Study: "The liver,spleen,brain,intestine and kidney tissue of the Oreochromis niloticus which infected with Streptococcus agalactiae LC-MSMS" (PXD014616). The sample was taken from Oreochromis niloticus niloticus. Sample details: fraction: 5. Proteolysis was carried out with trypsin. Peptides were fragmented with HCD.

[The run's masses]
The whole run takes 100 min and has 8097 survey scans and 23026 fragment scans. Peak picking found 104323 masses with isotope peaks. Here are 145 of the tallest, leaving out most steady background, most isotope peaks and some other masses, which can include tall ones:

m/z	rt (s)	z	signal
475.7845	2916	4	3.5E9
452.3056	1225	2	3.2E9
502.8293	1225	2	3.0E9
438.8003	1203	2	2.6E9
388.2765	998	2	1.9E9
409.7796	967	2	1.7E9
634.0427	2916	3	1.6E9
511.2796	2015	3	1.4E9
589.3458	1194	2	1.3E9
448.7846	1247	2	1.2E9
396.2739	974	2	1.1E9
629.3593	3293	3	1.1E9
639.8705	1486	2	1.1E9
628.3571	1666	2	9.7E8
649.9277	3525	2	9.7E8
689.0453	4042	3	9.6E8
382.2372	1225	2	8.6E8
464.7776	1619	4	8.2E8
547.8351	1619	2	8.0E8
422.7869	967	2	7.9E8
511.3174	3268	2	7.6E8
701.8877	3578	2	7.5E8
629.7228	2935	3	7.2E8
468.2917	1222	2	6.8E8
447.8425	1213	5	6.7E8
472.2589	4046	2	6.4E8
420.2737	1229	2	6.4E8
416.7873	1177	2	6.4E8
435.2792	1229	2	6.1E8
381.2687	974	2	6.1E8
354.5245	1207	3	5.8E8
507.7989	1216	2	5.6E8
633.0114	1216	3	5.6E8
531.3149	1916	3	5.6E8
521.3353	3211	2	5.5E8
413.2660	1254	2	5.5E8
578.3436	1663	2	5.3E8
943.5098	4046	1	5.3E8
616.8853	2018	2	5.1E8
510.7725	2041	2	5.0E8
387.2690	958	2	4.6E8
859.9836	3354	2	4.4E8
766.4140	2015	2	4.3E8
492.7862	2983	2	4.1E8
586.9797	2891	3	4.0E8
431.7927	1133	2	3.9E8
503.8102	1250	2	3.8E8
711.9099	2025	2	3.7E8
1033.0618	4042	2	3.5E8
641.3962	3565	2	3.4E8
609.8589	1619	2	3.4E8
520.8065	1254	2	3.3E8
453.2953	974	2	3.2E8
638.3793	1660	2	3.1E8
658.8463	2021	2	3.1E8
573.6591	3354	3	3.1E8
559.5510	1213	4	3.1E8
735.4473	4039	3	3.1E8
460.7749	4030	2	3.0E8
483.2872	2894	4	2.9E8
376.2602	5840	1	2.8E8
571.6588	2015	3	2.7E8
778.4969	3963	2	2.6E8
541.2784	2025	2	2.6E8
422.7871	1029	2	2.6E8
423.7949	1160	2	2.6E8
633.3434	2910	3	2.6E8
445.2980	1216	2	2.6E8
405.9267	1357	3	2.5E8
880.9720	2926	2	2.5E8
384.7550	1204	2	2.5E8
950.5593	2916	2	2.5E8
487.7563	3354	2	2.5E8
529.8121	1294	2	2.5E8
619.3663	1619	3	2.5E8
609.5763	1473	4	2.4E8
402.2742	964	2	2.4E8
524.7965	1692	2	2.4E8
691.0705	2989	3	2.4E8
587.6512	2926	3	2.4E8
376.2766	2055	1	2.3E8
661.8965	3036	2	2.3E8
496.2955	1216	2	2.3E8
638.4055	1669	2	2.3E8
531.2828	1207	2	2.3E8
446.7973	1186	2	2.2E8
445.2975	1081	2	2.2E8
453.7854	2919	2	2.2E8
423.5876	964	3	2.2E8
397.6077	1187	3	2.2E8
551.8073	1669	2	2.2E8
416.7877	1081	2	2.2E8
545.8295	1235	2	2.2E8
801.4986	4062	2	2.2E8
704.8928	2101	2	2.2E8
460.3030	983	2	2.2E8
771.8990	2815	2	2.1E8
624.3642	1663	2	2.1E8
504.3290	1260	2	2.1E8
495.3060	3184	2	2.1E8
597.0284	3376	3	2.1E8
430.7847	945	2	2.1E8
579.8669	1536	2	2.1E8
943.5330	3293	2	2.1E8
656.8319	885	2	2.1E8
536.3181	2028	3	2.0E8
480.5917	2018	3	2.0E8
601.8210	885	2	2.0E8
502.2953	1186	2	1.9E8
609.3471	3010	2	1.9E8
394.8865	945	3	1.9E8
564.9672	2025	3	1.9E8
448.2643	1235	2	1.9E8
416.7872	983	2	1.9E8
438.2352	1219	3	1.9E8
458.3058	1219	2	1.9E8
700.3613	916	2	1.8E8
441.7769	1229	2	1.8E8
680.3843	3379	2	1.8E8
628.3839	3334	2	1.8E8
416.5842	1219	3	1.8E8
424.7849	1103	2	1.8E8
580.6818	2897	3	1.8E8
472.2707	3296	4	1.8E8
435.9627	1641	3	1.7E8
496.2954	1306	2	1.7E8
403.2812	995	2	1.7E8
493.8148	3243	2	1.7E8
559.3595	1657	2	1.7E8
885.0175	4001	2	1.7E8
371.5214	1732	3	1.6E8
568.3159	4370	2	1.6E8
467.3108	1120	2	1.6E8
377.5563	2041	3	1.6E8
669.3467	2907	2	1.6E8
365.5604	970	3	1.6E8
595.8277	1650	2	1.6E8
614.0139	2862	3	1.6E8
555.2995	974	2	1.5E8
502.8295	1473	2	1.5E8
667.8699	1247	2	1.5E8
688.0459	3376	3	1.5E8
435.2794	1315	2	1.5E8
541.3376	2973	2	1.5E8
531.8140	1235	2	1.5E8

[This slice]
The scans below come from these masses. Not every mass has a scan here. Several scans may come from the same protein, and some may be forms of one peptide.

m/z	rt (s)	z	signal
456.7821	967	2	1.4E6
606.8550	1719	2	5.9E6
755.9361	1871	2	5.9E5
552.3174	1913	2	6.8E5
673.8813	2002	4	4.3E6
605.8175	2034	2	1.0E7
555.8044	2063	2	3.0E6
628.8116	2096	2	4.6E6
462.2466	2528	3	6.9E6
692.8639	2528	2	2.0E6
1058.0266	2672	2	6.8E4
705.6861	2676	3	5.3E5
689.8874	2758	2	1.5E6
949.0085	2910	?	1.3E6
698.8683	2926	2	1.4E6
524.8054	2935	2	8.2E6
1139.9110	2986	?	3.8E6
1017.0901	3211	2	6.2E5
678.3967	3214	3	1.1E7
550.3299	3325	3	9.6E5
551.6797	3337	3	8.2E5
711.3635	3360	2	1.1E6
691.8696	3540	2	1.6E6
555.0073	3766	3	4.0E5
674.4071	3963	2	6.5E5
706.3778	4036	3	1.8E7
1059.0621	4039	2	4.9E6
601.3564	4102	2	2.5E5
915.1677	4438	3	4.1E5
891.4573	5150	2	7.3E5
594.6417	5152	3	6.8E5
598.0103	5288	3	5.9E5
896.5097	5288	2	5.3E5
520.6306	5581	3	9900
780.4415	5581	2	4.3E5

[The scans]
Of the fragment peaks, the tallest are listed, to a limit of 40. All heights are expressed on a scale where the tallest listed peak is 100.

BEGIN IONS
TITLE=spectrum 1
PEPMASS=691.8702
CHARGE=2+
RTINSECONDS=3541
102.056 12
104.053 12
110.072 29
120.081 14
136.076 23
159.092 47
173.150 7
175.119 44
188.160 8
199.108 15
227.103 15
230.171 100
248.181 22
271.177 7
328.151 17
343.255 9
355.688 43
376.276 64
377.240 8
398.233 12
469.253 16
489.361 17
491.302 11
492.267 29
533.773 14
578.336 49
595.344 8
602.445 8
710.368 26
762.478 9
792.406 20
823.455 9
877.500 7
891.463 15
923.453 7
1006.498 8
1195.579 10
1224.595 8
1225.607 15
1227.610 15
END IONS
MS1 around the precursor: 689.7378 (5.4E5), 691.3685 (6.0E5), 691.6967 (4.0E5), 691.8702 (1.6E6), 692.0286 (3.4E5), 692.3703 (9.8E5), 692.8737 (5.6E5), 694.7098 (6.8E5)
Likeliest peptide: [TMT6plex]-FDVGSGMATIR
Match confidence: 99%
Protein: Heparan sulfate proteoglycan 2 (HSPG2, A0A669DVJ5)
Peaks accounted for:
immonium M 104.053
immonium F 120.081
y1 175.119
whole tag 230.171
y2-NH3 271.177
b1 377.240
b2 492.267
b6 792.406
b7 923.453
y10 1006.498
Probably co-isolated: [TMT6plex]-LHDDINEEWISDK[TMT6plex] [z=3] - y1 376.276, y2 491.302, y3 578.336, b3 595.344, b4 710.368, b5 823.455, y5 877.500, b8 1195.579

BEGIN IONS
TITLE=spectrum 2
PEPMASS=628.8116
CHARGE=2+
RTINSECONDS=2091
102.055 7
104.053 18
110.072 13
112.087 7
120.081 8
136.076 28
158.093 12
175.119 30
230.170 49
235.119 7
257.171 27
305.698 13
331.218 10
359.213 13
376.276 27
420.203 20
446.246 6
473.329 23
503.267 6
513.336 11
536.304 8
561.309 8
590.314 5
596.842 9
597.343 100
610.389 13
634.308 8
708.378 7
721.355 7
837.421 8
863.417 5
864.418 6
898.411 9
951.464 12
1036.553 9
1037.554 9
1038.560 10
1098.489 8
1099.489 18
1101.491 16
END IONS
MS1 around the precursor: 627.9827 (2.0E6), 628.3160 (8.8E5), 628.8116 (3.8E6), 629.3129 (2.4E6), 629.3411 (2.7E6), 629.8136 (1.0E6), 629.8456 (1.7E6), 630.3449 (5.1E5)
Likeliest peptide: [TMT6plex]-ETTFEGGMR
Match confidence: 99%
Protein: N-acetylgalactosamine-6-sulfatase (GALNS, A0A669E870)
Peaks accounted for:
immonium E 102.055
immonium M 104.053
immonium R-NH3 112.087
immonium F 120.081
y1-NH3 158.093
y1 175.119
whole tag 230.170
a1 331.218
b1 359.213
y4 420.203
b3 561.309
b4 708.378
b5 837.421
y8 898.411
b7 951.464
Probably co-isolated: [TMT6plex]-TDGMATGYEDPHK[TMT6plex] [z=3] - y1 376.276, b2 446.246, b3 503.267, y2 513.336, y3 610.389, b4 634.308, b7 863.417

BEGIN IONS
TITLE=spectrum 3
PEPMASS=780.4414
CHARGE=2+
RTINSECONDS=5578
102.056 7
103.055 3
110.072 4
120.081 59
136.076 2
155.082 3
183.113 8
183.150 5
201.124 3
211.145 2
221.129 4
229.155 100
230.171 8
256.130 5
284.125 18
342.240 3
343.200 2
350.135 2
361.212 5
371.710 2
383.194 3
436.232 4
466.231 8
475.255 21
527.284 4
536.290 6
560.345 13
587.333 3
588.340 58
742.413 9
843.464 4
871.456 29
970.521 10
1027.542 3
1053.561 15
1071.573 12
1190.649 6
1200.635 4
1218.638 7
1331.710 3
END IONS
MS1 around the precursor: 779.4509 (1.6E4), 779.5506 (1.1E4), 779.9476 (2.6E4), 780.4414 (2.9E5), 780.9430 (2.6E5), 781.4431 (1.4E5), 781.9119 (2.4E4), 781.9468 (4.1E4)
Likeliest peptide: [TMT6plex]-MNLPGEVTFLPL
Match confidence: 99%
Protein: Structural maintenance of chromosomes protein (SMC3, A0A669ERU6)
Peaks accounted for:
immonium E 102.056
immonium F 120.081
int(PG) 155.082
int(VT-H2O) 183.113
int(VT) 201.124
y2-H2O 211.145
y2 229.155
whole tag 230.171
int(PGE) 284.125
y3 342.240
b1 361.212
int(PGEV) 383.194
b2 475.255
a3 560.345
b3 588.340
b5 742.413
a6 843.464
b6 871.456
b7 970.521
b8-H2O 1053.561
b8 1071.573
a9 1190.649
b9-H2O 1200.635
b9 1218.638

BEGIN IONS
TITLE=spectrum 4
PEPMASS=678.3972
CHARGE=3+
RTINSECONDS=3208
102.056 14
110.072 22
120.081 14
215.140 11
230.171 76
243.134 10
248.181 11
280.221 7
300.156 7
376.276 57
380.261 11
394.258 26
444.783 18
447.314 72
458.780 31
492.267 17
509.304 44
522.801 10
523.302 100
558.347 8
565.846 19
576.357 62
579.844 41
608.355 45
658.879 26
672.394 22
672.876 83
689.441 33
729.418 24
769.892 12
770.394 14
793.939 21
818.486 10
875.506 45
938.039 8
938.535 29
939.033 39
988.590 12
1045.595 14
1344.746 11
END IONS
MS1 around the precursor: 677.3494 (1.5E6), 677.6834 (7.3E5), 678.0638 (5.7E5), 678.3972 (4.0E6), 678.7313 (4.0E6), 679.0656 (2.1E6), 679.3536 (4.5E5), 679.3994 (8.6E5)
Likeliest peptide: [TMT6plex]-K[TMT6plex]AEEELGELEAK[TMT6plex]
Match confidence: 99%
Protein: Structural maintenance of chromosomes protein (SMC3, A0A669ERU6)
Peaks accounted for:
immonium E 102.056
int(EL-CO) 215.140
whole tag 230.171
int(EL) 243.134
int(ELG) 300.156
y1 376.276
b3++ 394.258
y2 447.314
b4++ 458.780
b5++ 523.302
y3-H2O 558.347
y3 576.357
b6++ 579.844
b7++ 608.355
parent-H2O+++ 672.394
b8++ 672.876
y4 689.441
b9++ 729.418
b10++ 793.939
y5 818.486
y6 875.506
y7 988.590
b5 1045.595
b8 1344.746

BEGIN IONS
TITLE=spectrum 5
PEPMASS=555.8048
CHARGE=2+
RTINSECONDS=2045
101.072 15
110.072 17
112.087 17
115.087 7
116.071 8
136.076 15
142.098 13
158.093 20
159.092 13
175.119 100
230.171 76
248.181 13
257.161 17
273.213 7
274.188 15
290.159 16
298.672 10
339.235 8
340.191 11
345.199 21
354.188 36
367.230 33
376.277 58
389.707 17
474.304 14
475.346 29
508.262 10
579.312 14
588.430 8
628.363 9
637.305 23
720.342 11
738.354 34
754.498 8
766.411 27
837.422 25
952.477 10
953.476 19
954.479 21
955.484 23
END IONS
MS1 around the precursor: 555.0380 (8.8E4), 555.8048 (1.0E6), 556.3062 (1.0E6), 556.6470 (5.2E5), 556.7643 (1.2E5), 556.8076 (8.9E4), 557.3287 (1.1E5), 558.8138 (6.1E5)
Likeliest peptide: [TMT6plex]-DYETVVR
Match confidence: 99%
Protein: Serine/threonine-protein phosphatase (PPP5C, A0A669EX23)
Peaks accounted for:
immonium R-NH3 112.087
immonium Y 136.076
y1-NH3 158.093
y1 175.119
whole tag 230.171
y2-NH3 257.161
y2 274.188
b1 345.199
y4 474.304
b2 508.262
b3 637.305
b4-H2O 720.342
b4 738.354
y6 766.411
b5 837.422

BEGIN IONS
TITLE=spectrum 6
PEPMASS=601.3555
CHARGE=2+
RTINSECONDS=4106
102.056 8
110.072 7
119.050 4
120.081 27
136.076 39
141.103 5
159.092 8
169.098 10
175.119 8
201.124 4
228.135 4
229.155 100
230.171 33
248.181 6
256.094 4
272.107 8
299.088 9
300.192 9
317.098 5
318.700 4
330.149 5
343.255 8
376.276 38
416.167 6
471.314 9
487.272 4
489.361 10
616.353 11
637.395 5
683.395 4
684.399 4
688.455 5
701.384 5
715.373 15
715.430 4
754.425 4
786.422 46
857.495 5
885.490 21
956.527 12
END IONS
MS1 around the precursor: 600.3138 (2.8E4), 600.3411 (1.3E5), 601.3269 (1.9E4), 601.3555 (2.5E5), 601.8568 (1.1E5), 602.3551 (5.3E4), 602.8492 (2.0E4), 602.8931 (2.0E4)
Likeliest peptide: no peptide assigned

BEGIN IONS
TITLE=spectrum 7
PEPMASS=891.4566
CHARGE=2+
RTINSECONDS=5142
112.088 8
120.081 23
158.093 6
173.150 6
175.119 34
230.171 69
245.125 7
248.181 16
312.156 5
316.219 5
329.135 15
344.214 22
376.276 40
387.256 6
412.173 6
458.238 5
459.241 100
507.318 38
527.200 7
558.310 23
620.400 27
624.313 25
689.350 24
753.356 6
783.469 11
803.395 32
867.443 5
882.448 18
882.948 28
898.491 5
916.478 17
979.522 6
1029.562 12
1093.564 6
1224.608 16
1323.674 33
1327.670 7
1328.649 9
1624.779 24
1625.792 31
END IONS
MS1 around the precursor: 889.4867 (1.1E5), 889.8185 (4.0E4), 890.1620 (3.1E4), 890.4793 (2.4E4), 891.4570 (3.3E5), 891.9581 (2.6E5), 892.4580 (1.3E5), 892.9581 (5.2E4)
Likeliest peptide: [TMT6plex]-NDVMNLLESAGFSR
Match confidence: 99%
Protein: Structural maintenance of chromosomes protein (SMC3, A0A669ERU6)
Peaks accounted for:
immonium R-NH3 112.088
immonium F 120.081
y1-NH3 158.093
y1 175.119
whole tag 230.171
y2-NH3 245.125
a1 316.219
b1 344.214
b2 459.241
b3 558.310
y6 624.313
b4 689.350
y7 753.356
b5 803.395
parent-H2O++ 882.448
parent-NH3++ 882.948
b6 916.478
y9 979.522
b7 1029.562
y10 1093.564
y11 1224.608
y12 1323.674

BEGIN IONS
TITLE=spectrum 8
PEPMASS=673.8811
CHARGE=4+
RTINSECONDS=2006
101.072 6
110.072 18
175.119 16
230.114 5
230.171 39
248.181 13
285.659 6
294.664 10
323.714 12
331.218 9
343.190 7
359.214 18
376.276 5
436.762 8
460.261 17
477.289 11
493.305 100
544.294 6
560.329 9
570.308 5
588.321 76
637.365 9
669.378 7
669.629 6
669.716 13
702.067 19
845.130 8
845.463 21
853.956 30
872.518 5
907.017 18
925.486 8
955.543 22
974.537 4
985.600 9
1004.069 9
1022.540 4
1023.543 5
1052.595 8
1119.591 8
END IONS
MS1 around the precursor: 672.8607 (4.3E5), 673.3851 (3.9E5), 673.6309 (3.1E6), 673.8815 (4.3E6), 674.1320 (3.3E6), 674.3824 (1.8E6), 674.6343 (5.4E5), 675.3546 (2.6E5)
Likeliest peptide: [TMT6plex]-ETQPPPPK[TMT6plex]EEDLPENK[TMT6plex]R at M+1
Match confidence: 99%
Protein: Stress-induced-phosphoprotein 1 (STIP1, A0A669ESQ5)
Peaks accounted for:
immonium Q 101.072
y1 175.119
int(TQ) 230.114
whole tag 230.171
y3++ 323.714
a1 331.218
b1 359.214
y5++ 436.762
b2 460.261
y6++ 493.305
a3 560.329
b3-H2O 570.308
b3 588.321
y12+++ 637.365
parent-NH3++++ 669.378
parent-NH3++++ 13C 669.629
y13+++ 669.716
y14+++ 702.067
b11++ 853.956
y5 872.518
y11++ 907.017
int(PPK[TMT6plex]EED) 925.486
y12++ 955.543
y6 985.600
y13++ 1004.069
b14++ 1023.543
y14++ 1052.595

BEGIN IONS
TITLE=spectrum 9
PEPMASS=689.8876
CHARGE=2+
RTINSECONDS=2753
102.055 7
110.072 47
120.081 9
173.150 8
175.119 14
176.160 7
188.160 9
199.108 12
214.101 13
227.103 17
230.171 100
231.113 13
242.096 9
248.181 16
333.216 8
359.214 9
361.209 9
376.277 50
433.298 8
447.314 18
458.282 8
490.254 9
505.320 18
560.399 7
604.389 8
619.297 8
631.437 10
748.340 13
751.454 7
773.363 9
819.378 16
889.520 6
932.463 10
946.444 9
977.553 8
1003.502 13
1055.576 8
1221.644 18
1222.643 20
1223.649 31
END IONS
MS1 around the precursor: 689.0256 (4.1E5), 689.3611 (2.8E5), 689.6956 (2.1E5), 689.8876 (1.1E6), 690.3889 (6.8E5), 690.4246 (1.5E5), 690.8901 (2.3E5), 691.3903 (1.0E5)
Likeliest peptide: [TMT6plex]-MEEEALAK[TMT6plex]
Match confidence: 99%
Protein: Phosphatidylinositol 4-phosphate 3-kinase C2 domain-containing subunit alpha (PIK3C2A, I3KEN4)
Peaks accounted for:
immonium E 102.055
whole tag 230.171
a1 333.216
b1 361.209
y1 376.277
y2 447.314
b2 490.254
y3 560.399
b3 619.297
y4 631.437
b4 748.340
b5 819.378
y6 889.520
b6 932.463
b7 1003.502

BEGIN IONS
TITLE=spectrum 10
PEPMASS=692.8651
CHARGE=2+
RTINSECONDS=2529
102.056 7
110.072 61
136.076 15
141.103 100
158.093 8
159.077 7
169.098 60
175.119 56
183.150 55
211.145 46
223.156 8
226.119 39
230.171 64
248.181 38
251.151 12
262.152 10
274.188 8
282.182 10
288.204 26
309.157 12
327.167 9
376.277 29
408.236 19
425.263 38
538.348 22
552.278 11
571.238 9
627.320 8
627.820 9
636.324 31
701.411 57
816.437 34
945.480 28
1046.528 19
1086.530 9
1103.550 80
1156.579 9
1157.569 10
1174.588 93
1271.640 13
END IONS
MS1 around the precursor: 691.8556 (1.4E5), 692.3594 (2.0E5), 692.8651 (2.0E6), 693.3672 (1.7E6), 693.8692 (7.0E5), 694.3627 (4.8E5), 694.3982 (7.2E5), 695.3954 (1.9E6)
Likeliest peptide: LPAGTEDYIHIR
Match confidence: 99%
Protein: Eukaryotic translation initiation factor 1B (EIF1B, A0A669E1Y2)
Peaks accounted for:
immonium E 102.056
immonium H 110.072
immonium Y 136.076
int(PA-CO) 141.103
y1-NH3 158.093
int(GT) 159.077
int(PA) 169.098
y1 175.119
a2 183.150
b2 211.145
int(IH-CO) 223.156
int(PAG) 226.119
int(IH) 251.151
b3 282.182
y2 288.204
int(PAGT) 327.167
y3-NH3 408.236
y3 425.263
y4 538.348
y9++ 552.278
int(PAGTED) 571.238
y11-H2O++ 627.320
y11-H2O++ 13C 627.820
y11++ 636.324
y5 701.411
y6 816.437
y7 945.480
y8 1046.528
y9-NH3 1086.530
y9 1103.550
y10-H2O 1156.579
y10-NH3 1157.569
y10 1174.588
y11 1271.640

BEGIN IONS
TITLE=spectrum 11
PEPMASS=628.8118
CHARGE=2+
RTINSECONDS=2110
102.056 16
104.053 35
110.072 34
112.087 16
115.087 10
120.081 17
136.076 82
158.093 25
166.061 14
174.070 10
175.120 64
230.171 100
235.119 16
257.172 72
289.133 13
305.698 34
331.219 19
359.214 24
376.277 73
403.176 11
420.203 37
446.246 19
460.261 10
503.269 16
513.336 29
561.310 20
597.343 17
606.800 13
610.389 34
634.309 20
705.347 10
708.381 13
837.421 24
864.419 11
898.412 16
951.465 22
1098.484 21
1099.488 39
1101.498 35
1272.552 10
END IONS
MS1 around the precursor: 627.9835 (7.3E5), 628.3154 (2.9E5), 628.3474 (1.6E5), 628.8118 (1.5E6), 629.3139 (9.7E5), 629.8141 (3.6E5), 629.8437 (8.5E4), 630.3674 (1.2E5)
The same precursor as scan 2 and at about the same time. The peaks in common include that scan's b1, b3, b4, b5, b7, y1, y4 and y8.
Likeliest peptide: [TMT6plex]-ETTFEGGMR
Match confidence: 99%
Protein: N-acetylgalactosamine-6-sulfatase (GALNS, A0A669E870)
Peaks accounted for:
immonium E 102.056
immonium M 104.053
immonium R-NH3 112.087
immonium F 120.081
y1-NH3 158.093
y1 175.120
whole tag 230.171
y2-NH3 289.133
a1 331.219
b1 359.214
y4-NH3 403.176
y4 420.203
b2 460.261
b3 561.310
b4 708.381
b5 837.421
y8 898.412
b7 951.465
Probably co-isolated: [TMT6plex]-TDGMATGYEDPHK[TMT6plex] [z=3] - y1 376.277, b2 446.246, b3 503.269, y2 513.336, y3 610.389, b4 634.309, b5 705.347

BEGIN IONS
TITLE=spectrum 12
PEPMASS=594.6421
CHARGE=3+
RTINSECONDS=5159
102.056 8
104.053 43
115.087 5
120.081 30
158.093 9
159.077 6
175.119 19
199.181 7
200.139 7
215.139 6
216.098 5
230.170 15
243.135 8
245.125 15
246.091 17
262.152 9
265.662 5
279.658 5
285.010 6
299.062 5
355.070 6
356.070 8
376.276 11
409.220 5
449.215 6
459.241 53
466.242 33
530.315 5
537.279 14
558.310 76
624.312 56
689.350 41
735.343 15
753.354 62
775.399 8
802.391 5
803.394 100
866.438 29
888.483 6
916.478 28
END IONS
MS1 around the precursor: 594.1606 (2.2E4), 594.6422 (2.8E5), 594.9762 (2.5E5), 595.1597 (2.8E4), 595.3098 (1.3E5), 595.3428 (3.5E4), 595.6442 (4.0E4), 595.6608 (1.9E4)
The same neutral mass as scan 7, in a different charge state and at about the same time. The peaks in common include scan 7's b2, b3, b4, b5, b6, y1, y6 and y7.
Likeliest peptide: [TMT6plex]-NDVMNLLESAGFSR
Match confidence: 99%
Protein: Structural maintenance of chromosomes protein (SMC3, A0A669ERU6)
Peaks accounted for:
immonium E 102.056
immonium M 104.053
immonium F 120.081
y1-NH3 158.093
int(SA) 159.077
y1 175.119
int(LE-CO) 215.139
int(SAG) 216.098
whole tag 230.170
int(LE) 243.135
y2-NH3 245.125
int(MN) 246.091
y2 262.152
y3 409.220
y4-NH3 449.215
b2 459.241
y4 466.242
a3 530.315
y5 537.279
b3 558.310
y6 624.312
b4 689.350
y7-H2O 735.343
y7 753.354
a5 775.399
b5 803.394
y8 866.438
a6 888.483
b6 916.478

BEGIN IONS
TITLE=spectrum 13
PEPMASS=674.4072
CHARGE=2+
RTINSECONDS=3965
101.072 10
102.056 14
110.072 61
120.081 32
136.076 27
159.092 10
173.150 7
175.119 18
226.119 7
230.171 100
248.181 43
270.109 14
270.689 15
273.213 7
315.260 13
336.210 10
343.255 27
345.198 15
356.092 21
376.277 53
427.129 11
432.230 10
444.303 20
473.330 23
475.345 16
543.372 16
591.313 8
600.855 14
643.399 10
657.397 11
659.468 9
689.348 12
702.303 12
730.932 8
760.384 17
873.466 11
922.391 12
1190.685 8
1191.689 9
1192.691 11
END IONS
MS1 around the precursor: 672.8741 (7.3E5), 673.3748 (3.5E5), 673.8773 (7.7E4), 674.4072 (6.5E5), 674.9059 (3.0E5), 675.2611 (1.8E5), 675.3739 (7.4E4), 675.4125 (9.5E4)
Likeliest peptide: [TMT6plex]-DSWAALVK[TMT6plex]
Match confidence: 99%
Protein: Phosphatidylinositol glycan anchor biosynthesis, class Q (PIGQ, A0A669F7E1)
Peaks accounted for:
immonium W 159.092
whole tag 230.171
b1 345.198
y1 376.277
b2 432.230
y2 475.345
y4 659.468
b4 689.348
b5 760.384
b6 873.466

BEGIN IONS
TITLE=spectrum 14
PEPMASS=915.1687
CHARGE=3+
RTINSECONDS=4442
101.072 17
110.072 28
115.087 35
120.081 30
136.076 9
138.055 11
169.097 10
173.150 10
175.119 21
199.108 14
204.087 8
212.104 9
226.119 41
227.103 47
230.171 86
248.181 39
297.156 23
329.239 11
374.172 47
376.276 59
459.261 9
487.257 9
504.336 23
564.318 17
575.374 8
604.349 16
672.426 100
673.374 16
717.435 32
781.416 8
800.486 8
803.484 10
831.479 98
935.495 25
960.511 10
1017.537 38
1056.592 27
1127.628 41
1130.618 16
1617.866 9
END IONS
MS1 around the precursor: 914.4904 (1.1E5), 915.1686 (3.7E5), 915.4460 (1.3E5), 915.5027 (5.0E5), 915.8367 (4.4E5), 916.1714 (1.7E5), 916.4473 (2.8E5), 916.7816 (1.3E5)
Likeliest peptide: [TMT6plex]-VSSTLNPQAPEFILGC[Carbamidomethyl]QPAQK[TMT6plex]
Match confidence: 99%
Protein: Ubiquitin carboxyl-terminal hydrolase (USP10, A0A669BQ98)
Peaks accounted for:
immonium Q 101.072
immonium F 120.081
int(AP) 169.097
int(PE-CO) 199.108
int(NP) 212.104
int(PQ) 226.119
int(PE) 227.103
whole tag 230.171
int(PQA) 297.156
b1 329.239
int(PEF) 374.172
y1 376.276
int(PEFI) 487.257
y2 504.336
y3 575.374
b4 604.349
y4 672.426
b5 717.435
y5 800.486
a6 803.484
b6 831.479
y6 960.511
y7 1017.537
b8 1056.592
b9 1127.628
y8 1130.618

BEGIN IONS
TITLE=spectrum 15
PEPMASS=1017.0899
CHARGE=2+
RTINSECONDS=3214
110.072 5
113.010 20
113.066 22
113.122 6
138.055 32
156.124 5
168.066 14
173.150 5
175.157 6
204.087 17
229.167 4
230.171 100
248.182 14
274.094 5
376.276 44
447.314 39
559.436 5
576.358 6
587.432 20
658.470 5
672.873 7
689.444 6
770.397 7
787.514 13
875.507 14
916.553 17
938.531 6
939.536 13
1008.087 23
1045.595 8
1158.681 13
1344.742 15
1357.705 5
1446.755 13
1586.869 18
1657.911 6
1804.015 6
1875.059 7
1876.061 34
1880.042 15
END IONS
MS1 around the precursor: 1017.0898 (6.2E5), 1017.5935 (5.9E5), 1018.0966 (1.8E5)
The same neutral mass as scan 4, at another charge and at about the same time. Recurring here: that scan's b5, b8, b8++, y1, y2, y3, y4 and y6.
Likeliest peptide: [TMT6plex]-K[TMT6plex]AEEELGELEAK[TMT6plex]
Match confidence: 99%
Protein: Structural maintenance of chromosomes protein (SMC3, A0A669ERU6)
Peaks accounted for:
whole tag 230.171
y1 376.276
y2 447.314
a1 559.436
y3 576.358
b1 587.432
b2 658.470
b8++ 672.873
y4 689.444
b3 787.514
y6 875.507
b4 916.553
parent-H2O++ 1008.087
b5 1045.595
b6 1158.681
b8 1344.742
y10-H2O 1357.705
y11 1446.755
b10 1586.869
b11 1657.911

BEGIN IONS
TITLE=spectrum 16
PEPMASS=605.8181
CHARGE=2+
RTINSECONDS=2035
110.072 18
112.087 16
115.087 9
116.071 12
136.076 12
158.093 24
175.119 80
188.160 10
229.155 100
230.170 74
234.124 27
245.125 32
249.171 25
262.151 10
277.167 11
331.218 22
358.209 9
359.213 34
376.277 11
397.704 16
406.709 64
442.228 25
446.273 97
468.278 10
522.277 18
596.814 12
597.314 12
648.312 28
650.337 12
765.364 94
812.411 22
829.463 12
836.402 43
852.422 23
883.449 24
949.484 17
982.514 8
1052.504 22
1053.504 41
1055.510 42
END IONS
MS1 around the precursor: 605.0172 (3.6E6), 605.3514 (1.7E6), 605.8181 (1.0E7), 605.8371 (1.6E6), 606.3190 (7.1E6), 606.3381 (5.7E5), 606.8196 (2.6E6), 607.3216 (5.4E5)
Likeliest peptide: [TMT6plex]-EYQDALSR
Match confidence: 99%
Protein: N-acetylgalactosamine-6-sulfatase (GALNS, A0A669E870)
Peaks accounted for:
immonium R-NH3 112.087
immonium Y 136.076
y1-NH3 158.093
y1 175.119
whole tag 230.170
y2-NH3 245.125
y2 262.151
a1 331.218
y3-NH3 358.209
b1 359.213
y4 446.273
b2 522.277
parent-H2O++ 596.814
parent-H2O++ 13C 597.314
b3 650.337
b4 765.364
b5 836.402
y7 852.422
b6 949.484

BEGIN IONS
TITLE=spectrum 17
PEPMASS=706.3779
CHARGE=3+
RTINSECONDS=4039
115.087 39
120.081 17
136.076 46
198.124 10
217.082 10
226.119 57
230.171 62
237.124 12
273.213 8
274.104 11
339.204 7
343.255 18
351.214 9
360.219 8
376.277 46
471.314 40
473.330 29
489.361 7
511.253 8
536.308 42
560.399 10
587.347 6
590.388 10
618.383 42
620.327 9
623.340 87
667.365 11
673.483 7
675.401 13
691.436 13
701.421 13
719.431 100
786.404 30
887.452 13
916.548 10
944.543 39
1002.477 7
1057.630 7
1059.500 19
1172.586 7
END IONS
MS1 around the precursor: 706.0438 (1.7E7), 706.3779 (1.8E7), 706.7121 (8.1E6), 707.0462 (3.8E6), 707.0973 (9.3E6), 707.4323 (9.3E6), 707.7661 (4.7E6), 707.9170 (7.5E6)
Likeliest peptide: [TMT6plex]-LQFTPQLGDTYSC[Carbamidomethyl]K[TMT6plex] at M+1
Match confidence: 99%
Protein: MHC class II alpha subunit (H9B8G6)
Peaks accounted for:
immonium F 120.081
immonium Y 136.076
int(PQ-CO) 198.124
int(DT) 217.082
int(PQ) 226.119
whole tag 230.171
int(GDT) 274.104
int(PQL) 339.204
b1 343.255
y1 376.277
b2 471.314
int(PQLGD) 511.253
y2 536.308
a3 590.388
b3 618.383
y3 623.340
a4 691.436
b4-H2O 701.421
b4 719.431
y4 786.404
y5 887.452
a6 916.548
b6 944.543
y6 1002.477
b7 1057.630
y7 1059.500
y8 1172.586

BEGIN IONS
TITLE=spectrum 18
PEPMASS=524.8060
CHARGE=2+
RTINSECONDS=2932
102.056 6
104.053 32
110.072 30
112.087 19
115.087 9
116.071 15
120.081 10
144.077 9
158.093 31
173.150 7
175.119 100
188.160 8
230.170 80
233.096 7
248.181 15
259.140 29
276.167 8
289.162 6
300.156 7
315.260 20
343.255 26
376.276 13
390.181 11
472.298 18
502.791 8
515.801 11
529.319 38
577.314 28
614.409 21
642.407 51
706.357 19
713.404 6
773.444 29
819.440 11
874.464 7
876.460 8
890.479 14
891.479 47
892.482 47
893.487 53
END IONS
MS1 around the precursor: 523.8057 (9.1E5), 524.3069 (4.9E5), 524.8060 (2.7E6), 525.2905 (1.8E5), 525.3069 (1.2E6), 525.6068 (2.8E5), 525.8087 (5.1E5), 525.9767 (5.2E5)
Likeliest peptide: [TMT6plex]-LEGIMTR
Match confidence: 99%
Protein: Structural maintenance of chromosomes protein (SMC3, A0A669ERU6)
Peaks accounted for:
immonium E 102.056
immonium M 104.053
immonium R-NH3 112.087
y1-NH3 158.093
y1 175.119
whole tag 230.170
int(MT) 233.096
y2-NH3 259.140
y2 276.167
y5++ 289.162
int(EGI) 300.156
a1 315.260
b1 343.255
y3-NH3 390.181
b2 472.298
parent-H2O++ 515.801
b3 529.319
y5 577.314
a4 614.409
b4 642.407
y6 706.357
b5 773.444

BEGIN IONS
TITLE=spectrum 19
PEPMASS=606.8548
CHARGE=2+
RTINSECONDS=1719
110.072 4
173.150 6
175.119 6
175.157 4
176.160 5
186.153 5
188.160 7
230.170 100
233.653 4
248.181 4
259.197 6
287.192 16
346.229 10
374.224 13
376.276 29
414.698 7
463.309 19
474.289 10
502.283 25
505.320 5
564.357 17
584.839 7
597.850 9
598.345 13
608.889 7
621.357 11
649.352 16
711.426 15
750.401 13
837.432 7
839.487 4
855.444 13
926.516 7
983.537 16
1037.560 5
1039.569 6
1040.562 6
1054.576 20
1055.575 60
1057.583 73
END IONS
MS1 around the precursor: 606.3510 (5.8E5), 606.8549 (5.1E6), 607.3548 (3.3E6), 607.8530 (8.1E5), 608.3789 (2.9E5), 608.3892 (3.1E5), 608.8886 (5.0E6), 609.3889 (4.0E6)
Likeliest peptide: [TMT6plex]-GSQFTSK[TMT6plex]
Match confidence: 99%
Protein: Structural maintenance of chromosomes protein (SMC3, A0A669ERU6)
Peaks accounted for:
whole tag 230.170
a1 259.197
b1 287.192
a2 346.229
b2 374.224
y1 376.276
y2 463.309
a3 474.289
b3 502.283
y3 564.357
parent-H2O++ 597.850
parent-NH3++ 598.345
a4 621.357
b4 649.352
y4 711.426
b5 750.401
b6 837.432
y5 839.487
y6 926.516

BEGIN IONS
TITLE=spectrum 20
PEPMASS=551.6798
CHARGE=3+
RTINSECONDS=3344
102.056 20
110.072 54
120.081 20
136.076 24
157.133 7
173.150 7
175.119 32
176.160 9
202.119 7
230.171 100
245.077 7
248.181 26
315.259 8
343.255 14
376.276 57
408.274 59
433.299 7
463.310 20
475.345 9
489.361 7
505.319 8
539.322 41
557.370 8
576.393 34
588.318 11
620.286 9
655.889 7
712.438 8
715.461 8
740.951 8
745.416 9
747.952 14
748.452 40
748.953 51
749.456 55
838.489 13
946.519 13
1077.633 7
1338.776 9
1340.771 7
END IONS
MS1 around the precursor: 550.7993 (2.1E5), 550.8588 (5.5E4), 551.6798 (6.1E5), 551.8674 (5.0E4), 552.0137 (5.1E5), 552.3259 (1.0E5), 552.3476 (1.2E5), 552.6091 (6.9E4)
Likeliest peptide: [TMT6plex]-LK[TMT6plex]DFDLSK[TMT6plex]
Match confidence: 90%
Alternatives: [TMT6plex]-IK[TMT6plex]DFDISK[TMT6plex] (5%)
The I/L forms fit the peaks equally well.
Protein: Phosphatidylinositol 4-phosphate 3-kinase C2 domain-containing subunit alpha (PIK3C2A, I3KEN4)
Fragments explained for the first candidate:
immonium F 120.081
whole tag 230.171
a1 315.259
b1 343.255
y1 376.276
b3++ 408.274
y2 463.310
b5++ 539.322
y3 576.393
y7++ 655.889
y5 838.489
b5 1077.633

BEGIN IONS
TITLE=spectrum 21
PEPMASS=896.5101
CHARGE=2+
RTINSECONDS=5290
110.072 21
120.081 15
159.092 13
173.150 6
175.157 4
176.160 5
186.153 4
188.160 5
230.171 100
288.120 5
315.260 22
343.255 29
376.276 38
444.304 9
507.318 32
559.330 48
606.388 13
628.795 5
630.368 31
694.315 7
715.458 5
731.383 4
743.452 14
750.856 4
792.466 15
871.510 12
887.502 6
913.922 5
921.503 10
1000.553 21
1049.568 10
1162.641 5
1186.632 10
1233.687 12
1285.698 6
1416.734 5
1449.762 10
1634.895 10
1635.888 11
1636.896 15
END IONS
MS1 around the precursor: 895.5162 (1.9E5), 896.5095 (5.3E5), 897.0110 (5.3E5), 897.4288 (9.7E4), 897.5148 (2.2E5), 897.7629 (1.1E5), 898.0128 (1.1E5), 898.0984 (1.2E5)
Likeliest peptide: [TMT6plex]-ITDAIQEWVMK[TMT6plex]
Match confidence: 99%
Protein: CTP synthase (CTPS1, A0A669BVP0)
Peaks accounted for:
immonium W 159.092
whole tag 230.171
int(TDA) 288.120
a1 315.260
b1 343.255
y1 376.276
b2 444.304
y2 507.318
b3 559.330
y3 606.388
b4 630.368
a5 715.458
b5 743.452
y4 792.466
b6 871.510
parent-H2O++ 887.502
y5 921.503
b7 1000.553
y6 1049.568
y7 1162.641
b8 1186.632
y8 1233.687
b9 1285.698
b10 1416.734
y10 1449.762

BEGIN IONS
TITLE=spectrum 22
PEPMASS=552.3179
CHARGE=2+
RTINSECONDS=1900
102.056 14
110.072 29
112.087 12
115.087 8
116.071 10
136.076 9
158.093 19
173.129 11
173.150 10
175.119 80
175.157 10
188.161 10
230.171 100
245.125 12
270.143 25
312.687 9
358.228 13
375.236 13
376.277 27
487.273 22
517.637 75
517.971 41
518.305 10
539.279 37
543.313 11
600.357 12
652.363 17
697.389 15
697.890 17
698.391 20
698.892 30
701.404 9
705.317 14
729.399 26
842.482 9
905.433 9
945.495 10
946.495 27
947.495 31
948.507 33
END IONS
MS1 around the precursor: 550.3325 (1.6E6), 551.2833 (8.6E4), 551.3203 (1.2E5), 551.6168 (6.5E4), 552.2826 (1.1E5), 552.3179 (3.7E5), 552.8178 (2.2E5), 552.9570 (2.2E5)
Likeliest peptide: [TMT6plex]-QEIEISR
Match confidence: 85%
Protein: Ubiquitin carboxyl-terminal hydrolase (USP10, A0A669BQ98)
Peaks accounted for:
immonium E 102.056
immonium R-NH3 112.087
y1-NH3 158.093
y1 175.119
whole tag 230.171
y2-NH3 245.125
b1 358.228
y3 375.236
b2 487.273
parent-H2O++ 543.313
b3 600.357
a4 701.404
b4 729.399
b5 842.482

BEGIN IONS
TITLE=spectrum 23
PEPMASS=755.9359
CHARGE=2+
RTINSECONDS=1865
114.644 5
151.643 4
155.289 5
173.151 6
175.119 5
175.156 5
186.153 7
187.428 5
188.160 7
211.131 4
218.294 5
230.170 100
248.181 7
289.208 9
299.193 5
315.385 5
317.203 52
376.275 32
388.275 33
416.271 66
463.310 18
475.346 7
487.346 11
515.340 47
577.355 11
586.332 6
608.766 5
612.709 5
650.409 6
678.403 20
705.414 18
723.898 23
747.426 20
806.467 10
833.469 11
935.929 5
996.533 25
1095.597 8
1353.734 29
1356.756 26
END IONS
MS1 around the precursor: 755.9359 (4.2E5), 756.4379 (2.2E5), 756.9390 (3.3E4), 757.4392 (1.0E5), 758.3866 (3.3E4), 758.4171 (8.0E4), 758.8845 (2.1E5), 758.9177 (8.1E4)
Likeliest peptide: [TMT6plex]-SVVYQQNSK[TMT6plex]
Match confidence: 99%
Protein: Ubiquitin carboxyl-terminal hydrolase (USP10, A0A669BQ98)
Peaks accounted for:
whole tag 230.170
a1 289.208
b1 317.203
y1 376.275
a2 388.275
b2 416.271
y2 463.310
a3 487.346
b3 515.340
y3 577.355
a4 650.409
b4 678.403
y4 705.414
parent-NH3++ 747.426
b5 806.467
y5 833.469
y6 996.533
y7 1095.597

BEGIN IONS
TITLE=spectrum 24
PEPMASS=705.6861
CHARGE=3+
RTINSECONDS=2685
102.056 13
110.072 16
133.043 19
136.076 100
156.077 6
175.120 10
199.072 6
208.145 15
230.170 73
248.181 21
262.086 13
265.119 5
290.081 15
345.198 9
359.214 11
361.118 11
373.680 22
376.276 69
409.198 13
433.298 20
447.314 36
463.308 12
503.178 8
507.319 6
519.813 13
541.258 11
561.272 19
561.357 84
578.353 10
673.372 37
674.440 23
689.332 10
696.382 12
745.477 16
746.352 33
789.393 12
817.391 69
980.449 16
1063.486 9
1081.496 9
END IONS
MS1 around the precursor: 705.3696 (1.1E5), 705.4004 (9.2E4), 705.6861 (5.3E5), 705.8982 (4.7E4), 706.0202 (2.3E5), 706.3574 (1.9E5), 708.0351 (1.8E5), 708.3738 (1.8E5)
Likeliest peptide: [TMT6plex]-ESDQGAYTC[Carbamidomethyl]EAINAK[TMT6plex]
Match confidence: 99%
Protein: Heparan sulfate proteoglycan 2 (HSPG2, A0A669DVJ5)
Peaks accounted for:
immonium E 102.056
immonium C(cam) 133.043
immonium Y 136.076
whole tag 230.170
int(TC[Carbamidomethyl]) 262.086
int(YT) 265.119
int(C[Carbamidomethyl]E) 290.081
b1 359.214
int(C[Carbamidomethyl]EA) 361.118
y1 376.276
y2 447.314
b3 561.272
y3 561.357
y4 674.440
b4 689.332
y5 745.477
b5 746.352
a6 789.393
b6 817.391
b7 980.449
b8-H2O 1063.486
b8 1081.496

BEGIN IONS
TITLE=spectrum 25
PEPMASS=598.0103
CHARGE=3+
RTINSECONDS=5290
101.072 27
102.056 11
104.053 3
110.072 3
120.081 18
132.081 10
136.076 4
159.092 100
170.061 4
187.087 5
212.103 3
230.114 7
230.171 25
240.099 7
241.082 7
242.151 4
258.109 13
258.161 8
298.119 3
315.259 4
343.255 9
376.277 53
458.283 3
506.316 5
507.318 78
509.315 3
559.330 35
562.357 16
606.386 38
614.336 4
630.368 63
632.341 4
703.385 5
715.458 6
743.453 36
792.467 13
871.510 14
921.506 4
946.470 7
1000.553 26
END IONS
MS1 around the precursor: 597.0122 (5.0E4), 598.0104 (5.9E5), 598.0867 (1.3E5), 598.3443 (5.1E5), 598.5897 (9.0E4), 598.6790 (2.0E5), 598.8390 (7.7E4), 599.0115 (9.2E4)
The same neutral mass as scan 21, in a different charge state and at about the same time. Recurring here: scan 21's b5, b6, b7, y1, y2, y3, y4 and y5.
Likeliest peptide: [TMT6plex]-ITDAIQEWVMK[TMT6plex]
Match confidence: 99%
Protein: CTP synthase (CTPS1, A0A669BVP0)
Peaks accounted for:
immonium Q 101.072
immonium E 102.056
immonium M 104.053
immonium W 159.092
int(QE-CO) 230.114
whole tag 230.171
int(QE-H2O) 240.099
int(IQ) 242.151
int(QE) 258.109
a1 315.259
b1 343.255
y1 376.277
y2 507.318
b3 559.330
y3 606.386
b4 630.368
a5 715.458
b5 743.453
y4 792.467
b6 871.510
y5 921.506
b7 1000.553

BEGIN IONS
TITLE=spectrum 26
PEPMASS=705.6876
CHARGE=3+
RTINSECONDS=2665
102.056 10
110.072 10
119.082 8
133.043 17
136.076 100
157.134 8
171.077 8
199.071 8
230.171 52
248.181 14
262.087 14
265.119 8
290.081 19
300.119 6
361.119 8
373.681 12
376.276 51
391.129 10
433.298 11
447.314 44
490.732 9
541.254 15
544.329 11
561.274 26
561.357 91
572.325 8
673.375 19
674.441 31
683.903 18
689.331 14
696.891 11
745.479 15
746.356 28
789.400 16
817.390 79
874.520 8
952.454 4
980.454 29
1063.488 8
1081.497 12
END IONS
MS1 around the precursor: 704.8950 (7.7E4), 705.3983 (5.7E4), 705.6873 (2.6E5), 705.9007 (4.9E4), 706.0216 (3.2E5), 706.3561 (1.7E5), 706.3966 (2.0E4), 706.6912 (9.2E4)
Same precursor as scan 24 and at about the same time. The peaks in common include scan 24's b6, b7, b8, y1, y2, y3, y4 and y5.
Likeliest peptide: [TMT6plex]-ESDQGAYTC[Carbamidomethyl]EAINAK[TMT6plex]
Match confidence: 99%
Protein: Heparan sulfate proteoglycan 2 (HSPG2, A0A669DVJ5)
Peaks accounted for:
immonium E 102.056
immonium C(cam) 133.043
immonium Y 136.076
whole tag 230.171
int(TC[Carbamidomethyl]) 262.087
int(YT) 265.119
int(C[Carbamidomethyl]E) 290.081
int(C[Carbamidomethyl]EA) 361.119
y1 376.276
int(TC[Carbamidomethyl]E) 391.129
y2 447.314
y3-NH3 544.329
b3 561.274
y3 561.357
y4 674.441
b4 689.331
y5 745.479
b5 746.356
a6 789.400
b6 817.390
y6 874.520
a7 952.454
b7 980.454
b8-H2O 1063.488
b8 1081.497

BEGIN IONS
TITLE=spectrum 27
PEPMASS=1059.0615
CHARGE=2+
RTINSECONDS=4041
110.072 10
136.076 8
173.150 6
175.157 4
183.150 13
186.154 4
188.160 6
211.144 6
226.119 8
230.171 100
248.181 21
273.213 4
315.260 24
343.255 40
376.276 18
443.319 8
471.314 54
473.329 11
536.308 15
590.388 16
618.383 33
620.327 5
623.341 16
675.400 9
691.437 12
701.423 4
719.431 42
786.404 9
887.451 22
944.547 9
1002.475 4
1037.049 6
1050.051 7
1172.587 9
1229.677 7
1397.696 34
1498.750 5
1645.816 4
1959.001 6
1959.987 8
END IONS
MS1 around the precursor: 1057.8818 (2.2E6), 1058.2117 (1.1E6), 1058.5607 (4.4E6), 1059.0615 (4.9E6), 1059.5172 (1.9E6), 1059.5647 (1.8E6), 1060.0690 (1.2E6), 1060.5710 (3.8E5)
Likeliest peptide: [TMT6plex]-LQFTPQLGDTYSC[Carbamidomethyl]K[TMT6plex] at M+1
Match confidence: 99%
Protein: MHC class II alpha subunit (H9B8G6)
Peaks accounted for:
immonium Y 136.076
int(PQ) 226.119
whole tag 230.171
a1 315.260
b1 343.255
y1 376.276
a2 443.319
b2 471.314
y2 536.308
a3 590.388
b3 618.383
y3 623.341
a4 691.437
b4-H2O 701.423
b4 719.431
y4 786.404
y5 887.451
b6 944.547
y6 1002.475
parent-NH3++ 1050.051
y8 1172.587
b9 1229.677
y10 1397.696
y11 1498.750
y12 1645.816

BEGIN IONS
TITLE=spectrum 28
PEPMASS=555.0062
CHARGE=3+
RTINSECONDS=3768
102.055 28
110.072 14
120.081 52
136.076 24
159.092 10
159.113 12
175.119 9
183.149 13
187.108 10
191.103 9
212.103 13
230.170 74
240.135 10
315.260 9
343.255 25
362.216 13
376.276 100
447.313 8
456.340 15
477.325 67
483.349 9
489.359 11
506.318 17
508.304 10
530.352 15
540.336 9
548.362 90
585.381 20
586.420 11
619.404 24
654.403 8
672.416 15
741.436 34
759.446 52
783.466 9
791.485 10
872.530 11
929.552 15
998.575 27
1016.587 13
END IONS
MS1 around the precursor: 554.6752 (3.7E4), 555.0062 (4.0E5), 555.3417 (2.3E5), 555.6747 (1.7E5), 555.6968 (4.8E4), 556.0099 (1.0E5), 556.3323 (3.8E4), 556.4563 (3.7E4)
Likeliest peptide: [TMT6plex]-LIESSLGSVATK[TMT6plex]
Match confidence: 99%
Protein: Phosphatidylinositol 4-phosphate 3-kinase C2 domain-containing subunit alpha (PIK3C2A, I3KEN4)
Peaks accounted for:
immonium E 102.055
int(SV-CO) 159.113
int(SV) 187.108
whole tag 230.170
a1 315.260
b1 343.255
y1 376.276
b2 456.340
y2 477.325
y3-H2O 530.352
y3 548.362
b3 585.381
b4-H2O 654.403
b4 672.416
b5-H2O 741.436
b5 759.446
y6 791.485
b6 872.530
b7 929.552
b8-H2O 998.575
b8 1016.587

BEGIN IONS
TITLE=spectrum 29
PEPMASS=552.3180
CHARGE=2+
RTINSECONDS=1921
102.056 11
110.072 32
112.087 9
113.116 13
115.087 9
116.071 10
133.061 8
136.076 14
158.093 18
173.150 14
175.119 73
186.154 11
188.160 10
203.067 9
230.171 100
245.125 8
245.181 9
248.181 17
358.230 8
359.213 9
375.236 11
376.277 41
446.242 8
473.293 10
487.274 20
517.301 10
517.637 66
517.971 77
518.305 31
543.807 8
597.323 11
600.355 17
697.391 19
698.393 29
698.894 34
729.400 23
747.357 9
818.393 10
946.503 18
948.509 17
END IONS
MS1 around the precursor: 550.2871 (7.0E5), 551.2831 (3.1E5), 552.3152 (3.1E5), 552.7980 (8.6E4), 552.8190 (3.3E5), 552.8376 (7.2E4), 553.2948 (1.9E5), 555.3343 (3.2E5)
Same precursor as scan 22 and at about the same time. Shared peaks include scan 22's b1, b2, b3, b4, y1 and y3.
Likeliest peptide: [TMT6plex]-QEIEISR
Match confidence: 55%
Protein: Ubiquitin carboxyl-terminal hydrolase (USP10, A0A669BQ98), if the peptide is right
Peaks accounted for:
immonium E 102.056
immonium R-NH3 112.087
y1-NH3 158.093
y1 175.119
whole tag 230.171
y2-NH3 245.125
b1 358.230
y3 375.236
b2 487.274
parent-NH3++ 543.807
b3 600.355
b4 729.400

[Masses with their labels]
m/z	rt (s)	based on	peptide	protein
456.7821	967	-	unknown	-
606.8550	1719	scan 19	[TMT6plex]-GSQFTSK[TMT6plex]	SMC3
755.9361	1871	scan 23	[TMT6plex]-SVVYQQNSK[TMT6plex]	USP10
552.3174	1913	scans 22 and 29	[TMT6plex]-QEIEISR	USP10
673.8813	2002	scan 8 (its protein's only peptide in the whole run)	[TMT6plex]-ETQPPPPK[TMT6plex]EEDLPENK[TMT6plex]R at M+1	STIP1 (rests on one peptide)
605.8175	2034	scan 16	[TMT6plex]-EYQDALSR	GALNS
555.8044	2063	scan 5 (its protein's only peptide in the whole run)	[TMT6plex]-DYETVVR	PPP5C (rests on one peptide)
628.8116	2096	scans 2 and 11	[TMT6plex]-ETTFEGGMR	GALNS
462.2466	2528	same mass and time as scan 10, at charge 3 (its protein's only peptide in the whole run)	LPAGTEDYIHIR	EIF1B (rests on one peptide)
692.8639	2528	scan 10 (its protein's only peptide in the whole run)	LPAGTEDYIHIR	EIF1B (rests on one peptide)
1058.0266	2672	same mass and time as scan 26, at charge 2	[TMT6plex]-ESDQGAYTC[Carbamidomethyl]EAINAK[TMT6plex]	HSPG2
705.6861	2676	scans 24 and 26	[TMT6plex]-ESDQGAYTC[Carbamidomethyl]EAINAK[TMT6plex]	HSPG2
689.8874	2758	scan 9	[TMT6plex]-MEEEALAK[TMT6plex]	PIK3C2A
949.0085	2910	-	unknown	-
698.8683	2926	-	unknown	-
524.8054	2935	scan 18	[TMT6plex]-LEGIMTR	SMC3
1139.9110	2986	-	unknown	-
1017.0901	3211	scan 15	[TMT6plex]-K[TMT6plex]AEEELGELEAK[TMT6plex]	SMC3
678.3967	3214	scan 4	[TMT6plex]-K[TMT6plex]AEEELGELEAK[TMT6plex]	SMC3
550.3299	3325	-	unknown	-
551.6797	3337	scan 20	[TMT6plex]-LK[TMT6plex]DFDLSK[TMT6plex]	PIK3C2A
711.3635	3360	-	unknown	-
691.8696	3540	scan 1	[TMT6plex]-FDVGSGMATIR	HSPG2
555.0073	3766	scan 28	[TMT6plex]-LIESSLGSVATK[TMT6plex]	PIK3C2A
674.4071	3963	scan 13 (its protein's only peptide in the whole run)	[TMT6plex]-DSWAALVK[TMT6plex]	PIGQ (rests on one peptide)
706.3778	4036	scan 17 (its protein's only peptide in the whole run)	[TMT6plex]-LQFTPQLGDTYSC[Carbamidomethyl]K[TMT6plex] at M+1	MHC class II alpha subunit (H9B8G6) (rests on one peptide)
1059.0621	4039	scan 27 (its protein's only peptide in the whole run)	[TMT6plex]-LQFTPQLGDTYSC[Carbamidomethyl]K[TMT6plex] at M+1	MHC class II alpha subunit (H9B8G6) (rests on one peptide)
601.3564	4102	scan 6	unknown	-
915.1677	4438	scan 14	[TMT6plex]-VSSTLNPQAPEFILGC[Carbamidomethyl]QPAQK[TMT6plex]	USP10
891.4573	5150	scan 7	[TMT6plex]-NDVMNLLESAGFSR	SMC3
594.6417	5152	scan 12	[TMT6plex]-NDVMNLLESAGFSR	SMC3
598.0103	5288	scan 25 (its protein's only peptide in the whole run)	[TMT6plex]-ITDAIQEWVMK[TMT6plex]	CTPS1 (rests on one peptide)
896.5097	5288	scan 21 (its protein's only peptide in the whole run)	[TMT6plex]-ITDAIQEWVMK[TMT6plex]	CTPS1 (rests on one peptide)
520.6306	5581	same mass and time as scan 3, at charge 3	[TMT6plex]-MNLPGEVTFLPL	SMC3
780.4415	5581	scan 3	[TMT6plex]-MNLPGEVTFLPL	SMC3

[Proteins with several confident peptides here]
- Scans 1, 24 and 26: 2 peptides of Heparan sulfate proteoglycan 2 (HSPG2, A0A669DVJ5). These scans cover residues 387-401 and 2946-2956 of its 3574 residues.
- Scans 2, 11 and 16: 2 peptides of N-acetylgalactosamine-6-sulfatase (GALNS, A0A669E870). These scans cover residues 312-320 and 463-470 of its 525 residues.
- Scans 3, 4, 7, 12, 15, 18 and 19: 5 peptides of Structural maintenance of chromosomes protein (SMC3, A0A669ERU6). These scans cover residues 119-132, 382-388, 579-590, 684-695 and 827-833 of its 1223 residues.
- Scans 9, 20 and 28: 3 peptides of Phosphatidylinositol 4-phosphate 3-kinase C2 domain-containing subunit alpha (PIK3C2A, I3KEN4). These scans cover residues 29-36, 1412-1423 and 1705-1712 of its 1726 residues.
- Scans 14, 22 and 23: 3 peptides of Ubiquitin carboxyl-terminal hydrolase (USP10, A0A669BQ98). These scans cover residues 96-116, 706-714 and 759-765 of its 892 residues. Scan 29 may belong here too.